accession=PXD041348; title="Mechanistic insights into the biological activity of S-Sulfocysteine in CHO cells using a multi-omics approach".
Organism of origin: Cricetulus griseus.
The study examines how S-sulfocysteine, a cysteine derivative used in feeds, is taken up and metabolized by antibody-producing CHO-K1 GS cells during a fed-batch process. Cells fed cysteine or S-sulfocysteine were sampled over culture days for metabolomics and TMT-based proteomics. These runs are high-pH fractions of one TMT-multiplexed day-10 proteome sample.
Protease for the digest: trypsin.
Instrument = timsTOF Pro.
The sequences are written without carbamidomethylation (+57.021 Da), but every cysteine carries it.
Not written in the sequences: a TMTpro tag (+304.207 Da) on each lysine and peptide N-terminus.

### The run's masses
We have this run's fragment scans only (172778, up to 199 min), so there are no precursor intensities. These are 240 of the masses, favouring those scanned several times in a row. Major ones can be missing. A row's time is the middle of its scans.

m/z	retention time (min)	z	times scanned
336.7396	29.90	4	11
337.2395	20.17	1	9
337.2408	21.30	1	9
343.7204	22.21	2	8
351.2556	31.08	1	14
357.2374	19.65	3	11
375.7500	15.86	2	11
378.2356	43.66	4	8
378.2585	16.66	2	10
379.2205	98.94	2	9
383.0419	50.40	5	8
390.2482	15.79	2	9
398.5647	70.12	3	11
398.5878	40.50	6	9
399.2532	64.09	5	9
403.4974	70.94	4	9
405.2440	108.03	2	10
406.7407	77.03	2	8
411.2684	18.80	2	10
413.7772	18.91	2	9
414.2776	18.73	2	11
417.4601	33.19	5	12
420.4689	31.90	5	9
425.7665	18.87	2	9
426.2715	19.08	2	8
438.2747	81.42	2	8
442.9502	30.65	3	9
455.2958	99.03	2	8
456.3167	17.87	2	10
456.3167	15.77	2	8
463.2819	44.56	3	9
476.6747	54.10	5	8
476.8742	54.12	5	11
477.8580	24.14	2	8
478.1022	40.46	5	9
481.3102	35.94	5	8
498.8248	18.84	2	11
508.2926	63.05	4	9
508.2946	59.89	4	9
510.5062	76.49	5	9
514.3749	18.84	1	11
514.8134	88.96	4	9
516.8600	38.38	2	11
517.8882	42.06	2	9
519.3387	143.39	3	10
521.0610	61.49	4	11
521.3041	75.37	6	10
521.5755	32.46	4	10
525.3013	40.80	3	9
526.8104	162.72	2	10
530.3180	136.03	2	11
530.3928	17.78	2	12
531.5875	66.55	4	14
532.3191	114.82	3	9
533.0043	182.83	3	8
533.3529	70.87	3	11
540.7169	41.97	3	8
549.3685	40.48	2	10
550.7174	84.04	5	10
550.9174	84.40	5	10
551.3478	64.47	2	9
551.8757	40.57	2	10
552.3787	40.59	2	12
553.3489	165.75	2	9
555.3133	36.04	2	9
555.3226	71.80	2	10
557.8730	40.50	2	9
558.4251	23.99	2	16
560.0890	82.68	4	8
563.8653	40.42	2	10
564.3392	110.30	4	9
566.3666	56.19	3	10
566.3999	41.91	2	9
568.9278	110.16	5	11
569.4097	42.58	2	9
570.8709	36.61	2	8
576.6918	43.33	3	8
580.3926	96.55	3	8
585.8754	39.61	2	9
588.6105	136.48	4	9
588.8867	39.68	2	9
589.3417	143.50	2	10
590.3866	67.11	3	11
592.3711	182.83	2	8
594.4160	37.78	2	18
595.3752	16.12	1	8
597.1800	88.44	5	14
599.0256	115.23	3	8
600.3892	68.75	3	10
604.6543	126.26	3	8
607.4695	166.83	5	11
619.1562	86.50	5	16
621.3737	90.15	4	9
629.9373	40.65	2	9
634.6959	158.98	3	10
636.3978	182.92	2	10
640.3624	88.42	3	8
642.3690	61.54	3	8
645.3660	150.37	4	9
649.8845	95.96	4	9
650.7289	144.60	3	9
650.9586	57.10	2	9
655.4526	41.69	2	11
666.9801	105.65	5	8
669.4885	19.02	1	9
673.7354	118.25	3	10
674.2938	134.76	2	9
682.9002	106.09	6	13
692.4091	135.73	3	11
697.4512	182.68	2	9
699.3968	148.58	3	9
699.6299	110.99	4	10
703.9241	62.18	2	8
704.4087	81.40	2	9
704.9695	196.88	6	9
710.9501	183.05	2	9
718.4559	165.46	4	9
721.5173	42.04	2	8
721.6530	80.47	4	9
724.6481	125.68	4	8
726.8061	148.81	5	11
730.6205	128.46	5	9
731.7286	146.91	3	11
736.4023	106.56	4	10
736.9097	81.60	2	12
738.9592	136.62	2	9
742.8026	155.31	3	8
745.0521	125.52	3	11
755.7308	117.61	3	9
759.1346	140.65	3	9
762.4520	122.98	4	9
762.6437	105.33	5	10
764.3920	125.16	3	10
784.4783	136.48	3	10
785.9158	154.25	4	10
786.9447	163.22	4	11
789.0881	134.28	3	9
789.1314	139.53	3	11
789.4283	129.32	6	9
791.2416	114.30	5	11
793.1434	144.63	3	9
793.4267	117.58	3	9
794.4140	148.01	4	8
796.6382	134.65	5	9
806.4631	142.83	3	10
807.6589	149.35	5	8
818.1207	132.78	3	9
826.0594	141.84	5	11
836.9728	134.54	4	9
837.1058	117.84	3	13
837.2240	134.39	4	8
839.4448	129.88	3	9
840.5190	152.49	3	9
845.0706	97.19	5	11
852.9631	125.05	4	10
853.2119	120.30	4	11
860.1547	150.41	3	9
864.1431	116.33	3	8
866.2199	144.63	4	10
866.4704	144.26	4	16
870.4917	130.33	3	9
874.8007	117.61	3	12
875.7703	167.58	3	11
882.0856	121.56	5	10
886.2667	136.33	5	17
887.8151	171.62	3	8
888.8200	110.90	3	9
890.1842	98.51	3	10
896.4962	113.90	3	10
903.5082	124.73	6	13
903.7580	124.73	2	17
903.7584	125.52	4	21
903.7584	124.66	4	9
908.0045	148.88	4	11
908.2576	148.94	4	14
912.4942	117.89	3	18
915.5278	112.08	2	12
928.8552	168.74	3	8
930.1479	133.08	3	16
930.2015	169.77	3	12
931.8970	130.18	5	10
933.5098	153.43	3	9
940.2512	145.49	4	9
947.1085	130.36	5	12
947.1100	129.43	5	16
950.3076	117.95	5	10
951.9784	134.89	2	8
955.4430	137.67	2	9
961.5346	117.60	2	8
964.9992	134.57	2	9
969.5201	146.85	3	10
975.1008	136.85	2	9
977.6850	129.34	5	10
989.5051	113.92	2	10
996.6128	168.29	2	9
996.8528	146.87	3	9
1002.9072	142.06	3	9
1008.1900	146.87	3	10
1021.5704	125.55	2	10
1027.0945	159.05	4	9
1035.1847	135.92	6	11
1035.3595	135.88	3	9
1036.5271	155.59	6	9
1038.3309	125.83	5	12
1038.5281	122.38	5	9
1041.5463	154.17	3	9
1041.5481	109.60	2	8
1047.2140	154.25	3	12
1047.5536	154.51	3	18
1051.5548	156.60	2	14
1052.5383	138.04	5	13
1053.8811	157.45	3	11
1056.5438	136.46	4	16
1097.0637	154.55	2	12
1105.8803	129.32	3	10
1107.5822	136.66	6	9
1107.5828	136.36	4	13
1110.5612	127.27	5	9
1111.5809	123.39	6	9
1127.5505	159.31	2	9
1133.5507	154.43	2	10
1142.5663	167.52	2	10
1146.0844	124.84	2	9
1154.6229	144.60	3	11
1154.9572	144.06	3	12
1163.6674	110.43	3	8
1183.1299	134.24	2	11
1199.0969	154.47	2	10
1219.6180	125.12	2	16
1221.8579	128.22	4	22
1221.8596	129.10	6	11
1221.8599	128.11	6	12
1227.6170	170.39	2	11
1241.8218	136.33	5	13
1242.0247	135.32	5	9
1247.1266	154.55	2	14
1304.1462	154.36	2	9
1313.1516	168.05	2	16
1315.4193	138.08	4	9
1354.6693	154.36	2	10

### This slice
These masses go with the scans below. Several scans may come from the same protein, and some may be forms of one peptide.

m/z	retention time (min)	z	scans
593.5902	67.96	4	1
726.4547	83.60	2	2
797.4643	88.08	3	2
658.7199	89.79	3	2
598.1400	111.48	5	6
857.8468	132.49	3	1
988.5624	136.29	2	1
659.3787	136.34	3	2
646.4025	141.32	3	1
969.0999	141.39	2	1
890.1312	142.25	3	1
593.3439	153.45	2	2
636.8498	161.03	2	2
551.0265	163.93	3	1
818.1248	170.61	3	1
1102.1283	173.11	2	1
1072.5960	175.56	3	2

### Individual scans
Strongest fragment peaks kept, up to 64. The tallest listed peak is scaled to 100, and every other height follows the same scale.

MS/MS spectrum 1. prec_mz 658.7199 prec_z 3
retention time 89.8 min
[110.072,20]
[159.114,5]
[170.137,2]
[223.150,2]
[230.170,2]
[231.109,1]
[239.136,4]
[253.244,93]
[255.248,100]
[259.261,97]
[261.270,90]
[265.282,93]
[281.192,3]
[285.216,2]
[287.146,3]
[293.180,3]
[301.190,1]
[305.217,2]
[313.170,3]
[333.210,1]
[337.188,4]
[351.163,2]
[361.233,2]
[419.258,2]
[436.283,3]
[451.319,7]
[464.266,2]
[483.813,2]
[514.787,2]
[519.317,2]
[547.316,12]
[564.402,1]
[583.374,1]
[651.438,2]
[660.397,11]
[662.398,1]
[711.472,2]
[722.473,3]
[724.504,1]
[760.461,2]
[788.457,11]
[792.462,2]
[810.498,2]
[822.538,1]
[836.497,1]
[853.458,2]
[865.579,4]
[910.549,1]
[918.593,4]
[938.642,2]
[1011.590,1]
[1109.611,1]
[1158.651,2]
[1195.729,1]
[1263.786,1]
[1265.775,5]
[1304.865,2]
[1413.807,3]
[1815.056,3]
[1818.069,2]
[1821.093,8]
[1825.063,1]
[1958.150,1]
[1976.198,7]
Fragment matches:
451.319  y_1 +K
564.402  y_2 +I
651.438  y_3 +S
722.473  y_4 +A
918.593  y_6 +PV
419.258  b_1 +N
547.316  b_2 +Q
660.397  b_3 +L
788.457  b_4 +Q
519.317  a_2
760.461  a_4
110.072  Imm-H
Suggested sequence: NQLQHMPVASIK (90%)
Source protein: Replication protein A 32 kDa subunit (Rpa2, A0A8C2LPI9)

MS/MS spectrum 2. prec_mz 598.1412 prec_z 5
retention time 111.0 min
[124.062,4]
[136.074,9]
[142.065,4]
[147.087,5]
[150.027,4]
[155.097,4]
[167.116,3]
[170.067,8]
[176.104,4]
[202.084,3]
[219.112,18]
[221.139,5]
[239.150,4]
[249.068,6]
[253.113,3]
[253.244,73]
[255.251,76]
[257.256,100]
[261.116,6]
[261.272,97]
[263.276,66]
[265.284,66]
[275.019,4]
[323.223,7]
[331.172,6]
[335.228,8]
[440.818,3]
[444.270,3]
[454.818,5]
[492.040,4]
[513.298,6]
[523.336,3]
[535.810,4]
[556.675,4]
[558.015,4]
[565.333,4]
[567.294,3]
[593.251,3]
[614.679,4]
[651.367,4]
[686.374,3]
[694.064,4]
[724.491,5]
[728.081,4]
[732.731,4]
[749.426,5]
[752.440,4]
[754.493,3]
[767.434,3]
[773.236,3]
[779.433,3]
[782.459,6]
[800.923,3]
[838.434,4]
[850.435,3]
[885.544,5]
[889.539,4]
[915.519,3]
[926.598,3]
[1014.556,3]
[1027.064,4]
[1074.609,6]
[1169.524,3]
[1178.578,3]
Fragment matches: none made
Suggested sequence: not identified

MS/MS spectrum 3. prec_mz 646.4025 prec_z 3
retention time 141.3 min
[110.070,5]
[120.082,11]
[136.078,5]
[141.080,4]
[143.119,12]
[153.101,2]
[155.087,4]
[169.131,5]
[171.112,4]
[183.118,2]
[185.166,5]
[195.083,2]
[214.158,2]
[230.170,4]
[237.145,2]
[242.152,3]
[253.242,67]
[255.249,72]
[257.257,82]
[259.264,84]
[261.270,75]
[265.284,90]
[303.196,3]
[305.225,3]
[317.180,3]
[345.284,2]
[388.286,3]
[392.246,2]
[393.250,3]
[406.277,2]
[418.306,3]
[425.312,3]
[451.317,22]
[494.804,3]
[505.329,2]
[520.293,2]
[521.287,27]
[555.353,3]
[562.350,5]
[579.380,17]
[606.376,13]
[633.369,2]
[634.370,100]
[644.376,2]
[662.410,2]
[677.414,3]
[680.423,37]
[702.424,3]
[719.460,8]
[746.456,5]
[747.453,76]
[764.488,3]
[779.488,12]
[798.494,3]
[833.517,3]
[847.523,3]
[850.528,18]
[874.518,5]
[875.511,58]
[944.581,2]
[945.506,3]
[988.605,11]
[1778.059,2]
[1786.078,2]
Fragment matches:
451.317  y_1 +K
579.380  y_2 +Q
680.423  y_3 +T
779.488  y_4 +V
850.528  y_5 +A
392.246  b_1 +S
521.287  b_2 +E
634.370  b_3 +L
747.453  b_4 +I
875.511  b_5 +Q
562.350  y_2-NH3
662.410  y_3-H2O
606.376  a_3
719.460  a_4
Suggested sequence: SELIQLVAVTQK (99%)
Source protein: Exocyst complex component 7 (Exoc7, A0A9J7GDJ5)

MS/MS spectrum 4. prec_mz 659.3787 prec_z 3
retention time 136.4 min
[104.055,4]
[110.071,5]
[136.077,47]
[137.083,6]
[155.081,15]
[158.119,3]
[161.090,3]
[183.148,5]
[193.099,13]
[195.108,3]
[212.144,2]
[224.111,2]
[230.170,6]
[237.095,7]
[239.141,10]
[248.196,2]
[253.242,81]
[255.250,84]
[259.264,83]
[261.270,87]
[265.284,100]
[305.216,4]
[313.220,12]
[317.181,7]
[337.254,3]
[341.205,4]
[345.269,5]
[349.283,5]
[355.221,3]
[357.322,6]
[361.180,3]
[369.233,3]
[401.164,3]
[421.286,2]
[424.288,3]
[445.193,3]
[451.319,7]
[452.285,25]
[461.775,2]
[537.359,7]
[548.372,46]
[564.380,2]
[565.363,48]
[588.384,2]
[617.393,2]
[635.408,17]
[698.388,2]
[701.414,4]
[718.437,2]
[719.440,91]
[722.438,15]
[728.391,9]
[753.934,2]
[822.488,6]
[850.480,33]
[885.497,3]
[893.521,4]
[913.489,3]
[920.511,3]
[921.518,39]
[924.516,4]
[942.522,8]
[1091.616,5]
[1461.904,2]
Fragment matches:
451.319  y_1 +K
548.372  y_2 +P
635.408  y_3 +S
722.438  y_4 +S
885.497  y_5 +Y
942.522  y_6 +G
452.285  b_1 +F
565.363  b_2 +L
719.440  b_4 +PG
850.480  b_5 +M
921.518  b_6 +A
1091.616  b_8 +IG
617.393  y_3-H2O
924.516  y_6-H2O
424.288  a_1
822.488  a_5
893.521  a_6
104.055  Imm-M
136.077  Imm-Y
305.216  whole tag
Suggested sequence: FLPGMAIGYSSPK (99%)
Source protein: Exosome complex component 10 (H671_2g6267, A0A061IDI5)

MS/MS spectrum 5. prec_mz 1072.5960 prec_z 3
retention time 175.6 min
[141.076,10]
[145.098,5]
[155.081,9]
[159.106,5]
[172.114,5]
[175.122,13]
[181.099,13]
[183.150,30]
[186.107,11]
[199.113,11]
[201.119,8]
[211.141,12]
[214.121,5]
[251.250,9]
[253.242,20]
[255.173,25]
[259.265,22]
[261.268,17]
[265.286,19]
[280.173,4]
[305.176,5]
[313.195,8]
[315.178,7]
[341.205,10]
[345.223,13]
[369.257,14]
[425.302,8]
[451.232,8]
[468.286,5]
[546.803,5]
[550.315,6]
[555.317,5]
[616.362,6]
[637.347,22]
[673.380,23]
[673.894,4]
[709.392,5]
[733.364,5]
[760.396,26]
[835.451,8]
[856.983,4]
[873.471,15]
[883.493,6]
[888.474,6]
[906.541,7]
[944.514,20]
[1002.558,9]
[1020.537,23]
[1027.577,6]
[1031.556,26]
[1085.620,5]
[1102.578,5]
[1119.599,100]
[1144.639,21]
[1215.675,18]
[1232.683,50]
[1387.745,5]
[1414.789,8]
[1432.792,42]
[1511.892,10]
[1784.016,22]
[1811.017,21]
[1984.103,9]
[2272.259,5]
Fragment matches:
175.122  y_1 +R
760.396  y_7
873.471  y_8 +L
944.514  y_9 +A
1031.556  y_10 +S
1144.639  y_11 +L
1215.675  y_12 +A
1387.745  y_14 +AT
1784.016  y_18
1984.103  y_20 +LS
550.315  b_3 +SSA
637.347  b_4 +S
835.451  b_6 +PT
1020.537  b_8 +AN
1119.599  b_9 +V
1232.683  b_10 +L
1432.792  b_12 +LS
2272.259  b_21
883.493  y_18-H2O²⁺
888.474  b_7-H2O
1102.578  b_9-NH3
1414.789  b_12-H2O
1811.017  b_16-H2O
214.121  int NV
468.286  int PLSVA
Suggested sequence: SSASPTANVLLSPLSVATALSALSLGAEQR (99%)
Source protein: Pigment epithelium-derived factor isoform X2 (Serpinf1, A0A8C2LP82)

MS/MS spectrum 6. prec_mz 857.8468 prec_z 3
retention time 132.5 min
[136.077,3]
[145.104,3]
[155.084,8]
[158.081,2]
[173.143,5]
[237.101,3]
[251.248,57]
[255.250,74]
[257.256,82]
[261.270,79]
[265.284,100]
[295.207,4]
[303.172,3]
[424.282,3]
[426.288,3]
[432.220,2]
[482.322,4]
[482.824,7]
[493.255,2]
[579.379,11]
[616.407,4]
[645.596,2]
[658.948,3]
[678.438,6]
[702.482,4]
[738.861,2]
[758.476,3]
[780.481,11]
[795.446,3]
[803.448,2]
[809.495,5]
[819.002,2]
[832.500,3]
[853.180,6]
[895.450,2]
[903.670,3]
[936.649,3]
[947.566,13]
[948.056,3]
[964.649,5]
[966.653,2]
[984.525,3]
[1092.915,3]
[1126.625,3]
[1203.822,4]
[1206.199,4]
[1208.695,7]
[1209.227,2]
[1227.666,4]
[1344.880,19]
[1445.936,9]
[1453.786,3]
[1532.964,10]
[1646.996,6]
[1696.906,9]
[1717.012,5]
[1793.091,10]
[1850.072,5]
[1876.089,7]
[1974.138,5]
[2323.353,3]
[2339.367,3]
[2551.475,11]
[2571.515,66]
Fragment matches:
579.379  y_3 +GAK
678.438  y_4 +V
1126.625  y_8
1227.666  y_9 +T
426.288  b_2²⁺ +NK
964.649  b_3 +L
482.824  b_3²⁺
616.407  b_6²⁺ +PGL
1344.880  b_7 +I
1445.936  b_8 +T
1532.964  b_9 +S
832.500  b_10²⁺ +M
947.566  b_12²⁺ +ET
795.446  y_13-H2O²⁺
758.476  b_9-NH3²⁺
1646.996  b_10-NH3
1876.089  b_12-H2O
936.649  a_3
Suggested sequence: NKLPGLITSMETVGAK (99%)
Source protein: Exocyst complex component 7 (Exoc7, A0A9J7GDJ5)

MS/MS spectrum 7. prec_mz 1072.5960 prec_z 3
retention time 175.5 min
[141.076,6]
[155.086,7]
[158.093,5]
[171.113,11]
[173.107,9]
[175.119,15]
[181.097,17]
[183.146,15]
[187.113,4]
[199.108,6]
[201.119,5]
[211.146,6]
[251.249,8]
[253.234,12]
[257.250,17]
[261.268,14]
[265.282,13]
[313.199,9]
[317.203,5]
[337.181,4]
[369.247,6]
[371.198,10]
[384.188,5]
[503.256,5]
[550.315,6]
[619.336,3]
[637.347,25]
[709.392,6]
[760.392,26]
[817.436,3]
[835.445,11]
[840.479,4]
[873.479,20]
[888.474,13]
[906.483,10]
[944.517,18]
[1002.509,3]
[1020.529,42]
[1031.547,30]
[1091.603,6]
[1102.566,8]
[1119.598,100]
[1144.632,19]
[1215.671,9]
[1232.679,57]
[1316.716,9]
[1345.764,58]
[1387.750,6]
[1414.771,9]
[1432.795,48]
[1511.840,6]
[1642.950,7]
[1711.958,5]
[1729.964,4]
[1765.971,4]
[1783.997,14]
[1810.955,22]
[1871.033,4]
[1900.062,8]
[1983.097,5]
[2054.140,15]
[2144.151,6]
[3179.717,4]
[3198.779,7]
Same precursor as scan 5 and at about the same time. Recurring here: that scan's y_7, y_8, y_9, y_10, y_11, y_12, y_14 and y_18.
Fragment matches:
175.119  y_1 +R
503.256  y_4 +AEQ
337.181  y_6²⁺ +LG
760.392  y_7 +S
873.479  y_8 +L
944.517  y_9 +A
1031.547  y_10 +S
1144.632  y_11 +L
1215.671  y_12 +A
1316.716  y_13 +T
1387.750  y_14 +A
1783.997  y_18
1871.033  y_19 +S
550.315  b_3 +SSA
637.347  b_4 +S
835.445  b_6 +PT
906.483  b_7 +A
1020.529  b_8 +N
1119.598  b_9 +V
1232.679  b_10 +L
1345.764  b_11 +L
1432.795  b_12 +S
1729.964  b_15 +PLS
1900.062  b_17 +VA
158.093  y_1-NH3
1765.971  y_18-H2O
619.336  b_4-H2O
817.436  b_6-H2O
888.474  b_7-H2O
1002.509  b_8-H2O
1102.566  b_9-NH3
1414.771  b_12-H2O
1511.840  b_13-H2O
1711.958  b_15-H2O
1983.097  b_18-H2O
2054.140  b_19-H2O
1091.603  a_9
171.113  int VA
181.097  int PT-H2O
199.108  int PT
211.146  int PL
384.188  int PTAN
Suggested sequence: SSASPTANVLLSPLSVATALSALSLGAEQR (99%)
Source protein: Pigment epithelium-derived factor isoform X2 (Serpinf1, A0A8C2LP82)

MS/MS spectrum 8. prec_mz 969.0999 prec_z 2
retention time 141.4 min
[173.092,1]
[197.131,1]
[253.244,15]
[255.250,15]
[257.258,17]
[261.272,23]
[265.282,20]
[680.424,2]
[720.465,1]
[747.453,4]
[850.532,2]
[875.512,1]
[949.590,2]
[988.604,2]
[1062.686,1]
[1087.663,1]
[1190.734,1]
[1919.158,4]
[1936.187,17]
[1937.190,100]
The same neutral mass as scan 3, at another charge and at about the same time. Recurring here: scan 3's b_4, b_5, y_3 and y_5.
Fragment matches:
680.424  y_3 +TQK
850.532  y_5 +AV
949.590  y_6 +V
1062.686  y_7 +L
1190.734  y_8 +Q
747.453  b_4
875.512  b_5 +Q
988.604  b_6 +L
1087.663  b_7 +V
1937.190  p
Suggested sequence: SELIQLVAVTQK (90%)
Source protein: Exocyst complex component 7 (Exoc7, A0A9J7GDJ5)

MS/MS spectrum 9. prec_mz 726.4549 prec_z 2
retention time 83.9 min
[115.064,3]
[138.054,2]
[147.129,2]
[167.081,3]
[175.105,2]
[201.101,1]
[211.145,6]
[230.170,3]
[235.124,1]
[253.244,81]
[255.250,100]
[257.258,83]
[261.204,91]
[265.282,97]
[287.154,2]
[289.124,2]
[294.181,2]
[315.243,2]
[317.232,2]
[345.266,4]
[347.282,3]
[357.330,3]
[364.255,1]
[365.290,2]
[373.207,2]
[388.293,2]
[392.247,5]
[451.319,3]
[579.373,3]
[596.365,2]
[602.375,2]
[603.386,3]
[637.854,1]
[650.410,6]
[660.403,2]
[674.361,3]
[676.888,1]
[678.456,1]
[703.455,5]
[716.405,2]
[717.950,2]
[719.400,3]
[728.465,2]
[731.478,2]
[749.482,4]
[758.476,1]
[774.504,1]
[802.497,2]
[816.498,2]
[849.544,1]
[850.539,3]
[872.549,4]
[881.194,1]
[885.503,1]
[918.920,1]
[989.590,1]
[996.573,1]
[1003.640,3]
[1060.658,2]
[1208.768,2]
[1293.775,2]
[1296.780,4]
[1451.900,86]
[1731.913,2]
Fragment matches:
451.319  y_1 +K
579.373  y_2 +Q
650.410  y_3 +A
749.482  y_4 +V
850.539  y_5 +T
1060.658  y_7 +PL
392.247  b_1 +S
602.375  b_3 +PL
802.497  b_5 +TV
364.255  a_1
774.504  a_5
717.950  p-NH3²⁺
1451.900  p
Suggested sequence: SPLTVAQK (90%)
Source protein: Exosome complex component 10 (H671_2g6267, A0A061IDI5)

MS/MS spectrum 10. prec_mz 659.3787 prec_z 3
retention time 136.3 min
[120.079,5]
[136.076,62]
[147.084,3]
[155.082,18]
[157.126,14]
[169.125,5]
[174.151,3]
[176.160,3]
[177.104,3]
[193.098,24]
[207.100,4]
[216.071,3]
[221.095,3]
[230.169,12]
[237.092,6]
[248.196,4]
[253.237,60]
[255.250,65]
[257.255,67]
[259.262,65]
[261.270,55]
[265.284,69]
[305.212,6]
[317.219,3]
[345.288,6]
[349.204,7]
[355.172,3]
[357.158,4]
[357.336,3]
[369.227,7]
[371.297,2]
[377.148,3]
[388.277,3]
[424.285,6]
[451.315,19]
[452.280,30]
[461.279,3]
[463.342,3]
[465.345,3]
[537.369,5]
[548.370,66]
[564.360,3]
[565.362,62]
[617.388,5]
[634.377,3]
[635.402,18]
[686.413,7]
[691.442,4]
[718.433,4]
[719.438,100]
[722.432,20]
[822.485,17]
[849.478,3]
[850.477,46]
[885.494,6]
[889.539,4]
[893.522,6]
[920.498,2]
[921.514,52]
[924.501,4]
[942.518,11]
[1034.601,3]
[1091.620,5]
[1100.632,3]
Same precursor as scan 4 and at about the same time. Recurring here: that scan's b_6, b_8, y_1, y_2, y_3, y_4, y_5 and y_6.
Fragment matches:
451.315  y_1 +K
548.370  y_2 +P
635.402  y_3 +S
722.432  y_4 +S
885.494  y_5 +Y
942.518  y_6 +G
452.280  b_1 +F
565.362  b_2 +L
719.438  b_4 +PG
850.477  b_5 +M
921.514  b_6 +A
1034.601  b_7 +I
1091.620  b_8 +G
617.388  y_3-H2O
924.501  y_6-H2O
424.285  a_1
537.369  a_2
691.442  a_4
822.485  a_5
893.522  a_6
155.082  int PG
357.158  int PGMA
120.079  Imm-F
136.076  Imm-Y
305.212  whole tag
Suggested sequence: FLPGMAIGYSSPK (99%)
Source protein: Exosome complex component 10 (H671_2g6267, A0A061IDI5)

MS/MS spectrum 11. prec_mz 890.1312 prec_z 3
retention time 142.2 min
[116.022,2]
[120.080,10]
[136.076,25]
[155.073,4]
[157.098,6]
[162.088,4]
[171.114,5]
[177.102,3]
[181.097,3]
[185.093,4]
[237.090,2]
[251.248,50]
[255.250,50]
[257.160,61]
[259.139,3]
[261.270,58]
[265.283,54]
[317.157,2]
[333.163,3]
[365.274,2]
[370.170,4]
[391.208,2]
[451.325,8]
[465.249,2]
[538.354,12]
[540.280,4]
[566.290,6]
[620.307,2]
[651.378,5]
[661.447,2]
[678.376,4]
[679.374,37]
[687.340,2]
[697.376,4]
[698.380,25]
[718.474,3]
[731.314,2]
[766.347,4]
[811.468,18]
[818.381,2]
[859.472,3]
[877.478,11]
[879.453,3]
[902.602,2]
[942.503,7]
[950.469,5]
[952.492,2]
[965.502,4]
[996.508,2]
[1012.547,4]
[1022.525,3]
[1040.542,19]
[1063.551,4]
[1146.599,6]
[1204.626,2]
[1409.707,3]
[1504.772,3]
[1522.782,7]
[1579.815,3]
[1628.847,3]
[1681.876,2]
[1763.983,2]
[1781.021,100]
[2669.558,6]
Fragment matches:
451.325  y_1 +K
538.354  y_2 +S
698.380  y_3 +C
811.468  y_4 +L
942.503  y_5 +M
1146.599  y_7 +GF
1628.847  y_12
465.249  b_1 +C
566.290  b_2 +T
679.374  b_3 +I
877.478  b_5 +PT
1040.542  b_6 +Y
1409.707  b_10
1522.782  b_11 +I
1579.815  b_12 +G
859.472  b_5-H2O
1022.525  b_6-H2O
1504.772  b_11-H2O
651.378  a_3
1012.547  a_6
370.170  int PSGQ
540.280  int PSGQIG
120.080  Imm-F
136.076  Imm-Y
Suggested sequence: CTIPTYPSGQIGFMLCSK (99%)
Source protein: Exosome complex component 10 (H671_2g6267, A0A061IDI5)

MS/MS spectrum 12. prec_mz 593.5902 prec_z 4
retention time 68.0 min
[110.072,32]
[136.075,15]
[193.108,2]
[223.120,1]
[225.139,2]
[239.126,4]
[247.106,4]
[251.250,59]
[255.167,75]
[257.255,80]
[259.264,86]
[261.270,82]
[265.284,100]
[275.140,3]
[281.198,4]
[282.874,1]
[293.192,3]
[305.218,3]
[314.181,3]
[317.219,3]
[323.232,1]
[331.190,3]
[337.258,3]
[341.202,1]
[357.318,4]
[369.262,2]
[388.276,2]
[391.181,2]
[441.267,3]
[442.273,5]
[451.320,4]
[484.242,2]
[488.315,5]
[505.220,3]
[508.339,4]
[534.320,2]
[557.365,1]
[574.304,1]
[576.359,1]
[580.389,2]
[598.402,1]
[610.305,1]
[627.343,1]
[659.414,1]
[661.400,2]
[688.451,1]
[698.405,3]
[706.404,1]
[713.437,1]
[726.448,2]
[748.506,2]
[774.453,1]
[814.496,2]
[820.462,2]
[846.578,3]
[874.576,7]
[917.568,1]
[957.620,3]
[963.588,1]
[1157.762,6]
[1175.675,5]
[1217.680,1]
Fragment matches: none made
Suggested sequence: unknown

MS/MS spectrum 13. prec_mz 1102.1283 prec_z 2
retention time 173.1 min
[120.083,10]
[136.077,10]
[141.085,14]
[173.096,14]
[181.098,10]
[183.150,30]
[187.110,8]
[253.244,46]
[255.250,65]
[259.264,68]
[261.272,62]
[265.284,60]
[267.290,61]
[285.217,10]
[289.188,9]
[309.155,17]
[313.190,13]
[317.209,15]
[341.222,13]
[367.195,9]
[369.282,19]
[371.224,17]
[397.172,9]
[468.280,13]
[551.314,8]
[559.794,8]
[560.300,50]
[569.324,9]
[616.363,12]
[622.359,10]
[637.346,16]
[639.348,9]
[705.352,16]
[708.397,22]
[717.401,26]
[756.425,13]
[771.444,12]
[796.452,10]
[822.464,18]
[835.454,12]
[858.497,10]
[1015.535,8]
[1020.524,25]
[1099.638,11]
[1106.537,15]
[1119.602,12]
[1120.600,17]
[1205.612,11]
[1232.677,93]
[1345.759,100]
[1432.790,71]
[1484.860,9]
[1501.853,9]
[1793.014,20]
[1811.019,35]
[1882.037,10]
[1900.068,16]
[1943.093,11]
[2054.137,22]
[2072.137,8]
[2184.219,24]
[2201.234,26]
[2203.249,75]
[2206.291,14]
Relative to scan 5, the neutral mass is about 1012.52 Da lighter. Shared peaks include scan 5's b_4, b_6, b_8, b_9, b_10 and b_12.
Fragment matches:
858.497  y_9
637.346  b_4
835.454  b_6 +PT
1020.524  b_8 +AN
1119.602  b_9 +V
1232.677  b_10 +L
1345.759  b_11 +L
1432.790  b_12 +S
1900.068  b_17
2072.137  b_19 +TA
1811.019  b_16-H2O
1882.037  b_17-H2O
2054.137  b_19-H2O
2203.249  p
468.280  int PLSVA
569.324  int PLSVAT
Suggested sequence: SSASPTANVLLSPLSVATAL (90%)
Source protein: Pigment epithelium-derived factor isoform X2 (Serpinf1, A0A8C2LP82)

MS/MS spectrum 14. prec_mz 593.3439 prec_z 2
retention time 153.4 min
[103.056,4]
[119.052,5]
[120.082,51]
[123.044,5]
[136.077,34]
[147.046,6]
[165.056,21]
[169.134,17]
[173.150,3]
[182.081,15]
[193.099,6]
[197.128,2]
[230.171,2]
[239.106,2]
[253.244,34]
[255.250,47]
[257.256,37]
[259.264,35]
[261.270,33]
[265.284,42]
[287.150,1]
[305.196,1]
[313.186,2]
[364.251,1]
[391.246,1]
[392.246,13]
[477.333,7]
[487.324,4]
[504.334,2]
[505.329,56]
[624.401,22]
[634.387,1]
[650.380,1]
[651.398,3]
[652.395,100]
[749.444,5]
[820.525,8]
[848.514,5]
Fragment matches:
182.081  y_1 +Y
239.106  y_2 +G
392.246  b_1 +S
505.329  b_2 +L
652.395  b_3 +F
749.444  b_4 +P
848.514  b_5 +V
487.324  b_2-H2O
634.387  b_3-H2O
364.251  a_1
477.333  a_2
624.401  a_3
820.525  a_5
169.134  int PV-CO
197.128  int PV
120.082  Imm-F
136.077  Imm-Y
Suggested sequence: SLFPVVGY (99%)
Source protein: Exosome complex component 10 (H671_2g6267, A0A061IDI5)

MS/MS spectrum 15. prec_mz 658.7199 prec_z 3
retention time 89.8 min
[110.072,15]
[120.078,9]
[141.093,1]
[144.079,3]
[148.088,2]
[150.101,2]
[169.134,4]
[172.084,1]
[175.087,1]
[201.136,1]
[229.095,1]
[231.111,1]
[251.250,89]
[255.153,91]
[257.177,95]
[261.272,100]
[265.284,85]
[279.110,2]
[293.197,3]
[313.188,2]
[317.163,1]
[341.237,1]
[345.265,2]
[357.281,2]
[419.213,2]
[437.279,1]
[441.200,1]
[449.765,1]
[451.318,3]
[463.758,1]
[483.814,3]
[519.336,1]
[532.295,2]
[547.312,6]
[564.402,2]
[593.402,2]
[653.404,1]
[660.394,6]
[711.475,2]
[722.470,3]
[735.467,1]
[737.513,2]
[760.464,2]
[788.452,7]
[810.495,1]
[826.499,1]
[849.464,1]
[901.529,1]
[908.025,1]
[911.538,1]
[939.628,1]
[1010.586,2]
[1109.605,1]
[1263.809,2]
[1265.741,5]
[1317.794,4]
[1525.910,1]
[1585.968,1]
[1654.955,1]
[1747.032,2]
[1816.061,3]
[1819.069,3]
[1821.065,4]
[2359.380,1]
Same precursor as scan 1 and at about the same time. The peaks in common include that scan's b_2, b_3, b_4, y_1, y_2 and y_4.
Fragment matches:
451.318  y_1 +K
564.402  y_2 +I
722.470  y_4 +AS
547.312  b_2 +NQ
660.394  b_3 +L
788.452  b_4 +Q
760.464  a_4
110.072  Imm-H
Suggested sequence: NQLQHMPVASIK (90%)
Source protein: Replication protein A 32 kDa subunit (Rpa2, A0A8C2LPI9)

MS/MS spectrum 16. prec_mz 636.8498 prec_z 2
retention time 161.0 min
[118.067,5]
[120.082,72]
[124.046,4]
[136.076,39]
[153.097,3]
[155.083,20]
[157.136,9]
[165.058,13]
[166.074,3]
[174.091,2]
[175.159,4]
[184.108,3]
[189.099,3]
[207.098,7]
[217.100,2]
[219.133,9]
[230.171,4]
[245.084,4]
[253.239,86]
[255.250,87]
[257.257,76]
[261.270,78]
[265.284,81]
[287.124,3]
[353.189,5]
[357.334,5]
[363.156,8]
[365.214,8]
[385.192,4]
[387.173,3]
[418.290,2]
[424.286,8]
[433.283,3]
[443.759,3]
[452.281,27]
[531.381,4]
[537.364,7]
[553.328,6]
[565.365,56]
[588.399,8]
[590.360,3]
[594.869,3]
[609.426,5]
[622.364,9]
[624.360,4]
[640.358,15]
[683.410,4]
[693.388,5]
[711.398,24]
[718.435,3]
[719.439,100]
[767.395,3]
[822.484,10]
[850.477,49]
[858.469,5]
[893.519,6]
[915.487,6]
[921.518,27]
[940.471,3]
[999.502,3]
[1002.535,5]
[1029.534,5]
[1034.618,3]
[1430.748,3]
Against scan 4, the neutral mass is about 703.43 Da lighter. Recurring here: scan 4's b_1, b_2, b_4, b_5 and b_6.
Fragment matches:
452.281  b_1 +F
565.365  b_2 +L
719.439  b_4 +PG
850.477  b_5 +M
921.518  b_6 +A
424.286  a_1
537.364  a_2
822.484  a_5
893.519  a_6
120.082  Imm-F
136.076  Imm-Y
Suggested sequence: FLPGMAIGY (98%)
Source protein: Exosome complex component 10 (H671_2g6267, A0A061IDI5)

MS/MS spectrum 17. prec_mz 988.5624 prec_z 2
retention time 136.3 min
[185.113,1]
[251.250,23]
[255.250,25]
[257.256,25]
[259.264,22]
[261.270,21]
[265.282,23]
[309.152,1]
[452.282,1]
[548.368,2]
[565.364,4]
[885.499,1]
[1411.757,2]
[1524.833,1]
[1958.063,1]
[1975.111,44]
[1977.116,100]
The same neutral mass as scan 4, in a different charge state and at about the same time. The peaks in common include scan 4's b_1, b_2, y_2 and y_5.
Fragment matches:
548.368  y_2 +PK
885.499  y_5 +YSS
1411.757  y_11
1524.833  y_12 +L
452.282  b_1 +F
565.364  b_2 +L
Suggested sequence: FLPGMAIGYSSPK (90%)
Source protein: Exosome complex component 10 (H671_2g6267, A0A061IDI5)

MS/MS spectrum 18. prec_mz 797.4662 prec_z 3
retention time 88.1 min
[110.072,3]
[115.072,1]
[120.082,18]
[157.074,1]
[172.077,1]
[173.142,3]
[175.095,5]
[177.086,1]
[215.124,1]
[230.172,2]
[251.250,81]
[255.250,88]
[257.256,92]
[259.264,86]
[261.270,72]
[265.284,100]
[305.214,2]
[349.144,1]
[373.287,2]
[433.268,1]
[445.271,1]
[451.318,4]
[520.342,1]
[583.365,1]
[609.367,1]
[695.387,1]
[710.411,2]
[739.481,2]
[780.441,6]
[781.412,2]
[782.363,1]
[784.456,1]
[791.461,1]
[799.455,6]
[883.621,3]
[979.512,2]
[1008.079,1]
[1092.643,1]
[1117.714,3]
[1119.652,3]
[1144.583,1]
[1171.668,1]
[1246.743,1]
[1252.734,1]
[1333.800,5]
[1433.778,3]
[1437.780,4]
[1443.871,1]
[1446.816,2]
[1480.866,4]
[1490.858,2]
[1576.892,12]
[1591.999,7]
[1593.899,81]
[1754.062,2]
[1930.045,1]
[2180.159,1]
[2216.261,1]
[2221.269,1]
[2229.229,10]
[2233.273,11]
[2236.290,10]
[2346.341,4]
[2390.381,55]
Fragment matches:
451.318  y_1 +K
883.621  y_2 +K
1008.079  y_14²⁺
433.268  b_2 +AG
781.412  b_6
979.512  b_8 +PT
791.461  p-H2O³⁺
2390.381  p
120.082  Imm-F
305.214  whole tag
Suggested sequence: AGGFGSPTLSQAEKK (85%)
Source protein: Replication protein A 32 kDa subunit (Rpa2, A0A8C2LPI9)

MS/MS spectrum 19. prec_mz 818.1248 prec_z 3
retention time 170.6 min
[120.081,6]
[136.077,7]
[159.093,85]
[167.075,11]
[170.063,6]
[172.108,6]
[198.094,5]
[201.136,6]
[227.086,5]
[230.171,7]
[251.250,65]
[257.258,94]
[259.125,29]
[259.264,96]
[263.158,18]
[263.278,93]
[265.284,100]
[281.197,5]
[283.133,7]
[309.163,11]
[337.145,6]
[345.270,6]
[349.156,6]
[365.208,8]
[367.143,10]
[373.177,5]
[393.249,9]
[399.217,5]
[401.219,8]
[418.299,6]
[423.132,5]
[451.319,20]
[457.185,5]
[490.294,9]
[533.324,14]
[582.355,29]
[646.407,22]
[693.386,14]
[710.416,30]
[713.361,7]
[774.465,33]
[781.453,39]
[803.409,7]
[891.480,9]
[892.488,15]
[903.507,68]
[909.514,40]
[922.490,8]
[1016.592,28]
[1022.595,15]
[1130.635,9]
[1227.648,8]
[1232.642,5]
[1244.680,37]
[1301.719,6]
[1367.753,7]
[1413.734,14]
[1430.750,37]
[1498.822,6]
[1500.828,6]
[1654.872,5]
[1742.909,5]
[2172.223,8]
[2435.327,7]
Fragment matches:
451.319  y_1 +K
582.355  y_2 +M
710.416  y_3 +Q
781.453  y_4 +A
909.514  y_5 +Q
1022.595  y_6 +I
418.299  b_1 +I
533.324  b_2 +D
646.407  b_3 +L
774.465  b_4 +Q
903.507  b_5 +E
1016.592  b_6 +I
1130.635  b_7 +N
1244.680  b_8 +N
1430.750  b_9 +W
693.386  y_3-NH3
892.488  y_5-NH3
1227.648  b_8-NH3
1413.734  b_9-NH3
1654.872  b_11-NH3
159.093  Imm-W
Suggested sequence: IDLQEINNWIQAQMK (99%)
Source protein: Pigment epithelium-derived factor isoform X2 (Serpinf1, A0A8C2LP82)

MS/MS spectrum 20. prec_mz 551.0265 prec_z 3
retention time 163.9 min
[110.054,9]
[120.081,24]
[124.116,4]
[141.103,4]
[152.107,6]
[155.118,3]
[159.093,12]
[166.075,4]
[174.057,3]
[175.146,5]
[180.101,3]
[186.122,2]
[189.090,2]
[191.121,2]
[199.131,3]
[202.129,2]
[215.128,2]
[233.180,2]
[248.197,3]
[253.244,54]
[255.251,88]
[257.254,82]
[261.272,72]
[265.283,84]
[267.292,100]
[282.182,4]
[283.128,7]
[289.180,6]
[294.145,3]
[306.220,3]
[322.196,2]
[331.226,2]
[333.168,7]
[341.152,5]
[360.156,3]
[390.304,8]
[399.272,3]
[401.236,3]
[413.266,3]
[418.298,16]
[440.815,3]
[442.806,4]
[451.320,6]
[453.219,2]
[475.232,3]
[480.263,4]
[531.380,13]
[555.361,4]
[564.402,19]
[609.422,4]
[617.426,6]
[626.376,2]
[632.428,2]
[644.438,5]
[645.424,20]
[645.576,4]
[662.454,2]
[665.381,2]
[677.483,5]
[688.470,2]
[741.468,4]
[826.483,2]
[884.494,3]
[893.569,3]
Fragment matches:
451.320  y_1 +K
564.402  y_2 +L
677.483  y_3 +I
893.569  y_5 +TD
418.298  b_1 +L
531.380  b_2 +I
645.424  b_3 +N
390.304  a_1
617.426  a_3
Suggested sequence: LINLTDILK (90%)
Source protein: Phosphatidylinositol 4,5-bisphosphate 3-kinase catalytic subunit alpha isoform (H671_1g3606, A0A061IHE6)

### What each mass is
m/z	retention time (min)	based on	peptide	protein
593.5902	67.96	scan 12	unassigned	-
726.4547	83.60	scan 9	SPLTVAQK	Exosome complex component 10 (A0A061IDI5)
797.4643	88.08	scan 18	AGGFGSPTLSQAEKK	Rpa2
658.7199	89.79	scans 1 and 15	NQLQHMPVASIK	Rpa2
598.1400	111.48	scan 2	unassigned	-
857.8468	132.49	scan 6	NKLPGLITSMETVGAK	Exoc7
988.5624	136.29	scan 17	FLPGMAIGYSSPK	Exosome complex component 10 (A0A061IDI5)
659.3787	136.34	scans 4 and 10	FLPGMAIGYSSPK	Exosome complex component 10 (A0A061IDI5)
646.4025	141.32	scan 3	SELIQLVAVTQK	Exoc7
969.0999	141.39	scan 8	SELIQLVAVTQK	Exoc7
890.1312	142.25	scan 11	CTIPTYPSGQIGFMLCSK	Exosome complex component 10 (A0A061IDI5)
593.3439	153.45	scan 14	SLFPVVGY	Exosome complex component 10 (A0A061IDI5)
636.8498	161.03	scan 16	FLPGMAIGY	Exosome complex component 10 (A0A061IDI5)
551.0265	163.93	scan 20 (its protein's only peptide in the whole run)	LINLTDILK	Phosphatidylinositol 4,5-bisphosphate 3-kinase catalytic subunit alpha isoform (A0A061IHE6) (rests on one peptide)
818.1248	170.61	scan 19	IDLQEINNWIQAQMK	Serpinf1
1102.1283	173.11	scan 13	SSASPTANVLLSPLSVATAL	Serpinf1
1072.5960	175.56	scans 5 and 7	SSASPTANVLLSPLSVATALSALSLGAEQR	Serpinf1

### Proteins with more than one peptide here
- Scans 1, 15 and 18: 2 peptides of Replication protein A 32 kDa subunit (Rpa2, A0A8C2LPI9). These scans cover residues 25-39 and 233-244 of its 271 residues.
- Scans 3, 6 and 8: 2 peptides of Exocyst complex component 7 (Exoc7, A0A9J7GDJ5). These scans cover residues 431-446 and 563-574 of its 707 residues.
- Scans 4, 9, 10, 11, 14, 16 and 17: 5 peptides of Exosome complex component 10 (H671_2g6267, A0A061IDI5). These scans cover residues 672-679, 966-978, 1056-1063 and 1066-1083 of its 1165 residues.
- Scans 5, 7, 13 and 19: 3 peptides of Pigment epithelium-derived factor isoform X2 (Serpinf1, A0A8C2LP82). These scans cover residues 70-99 and 175-189 of its 418 residues.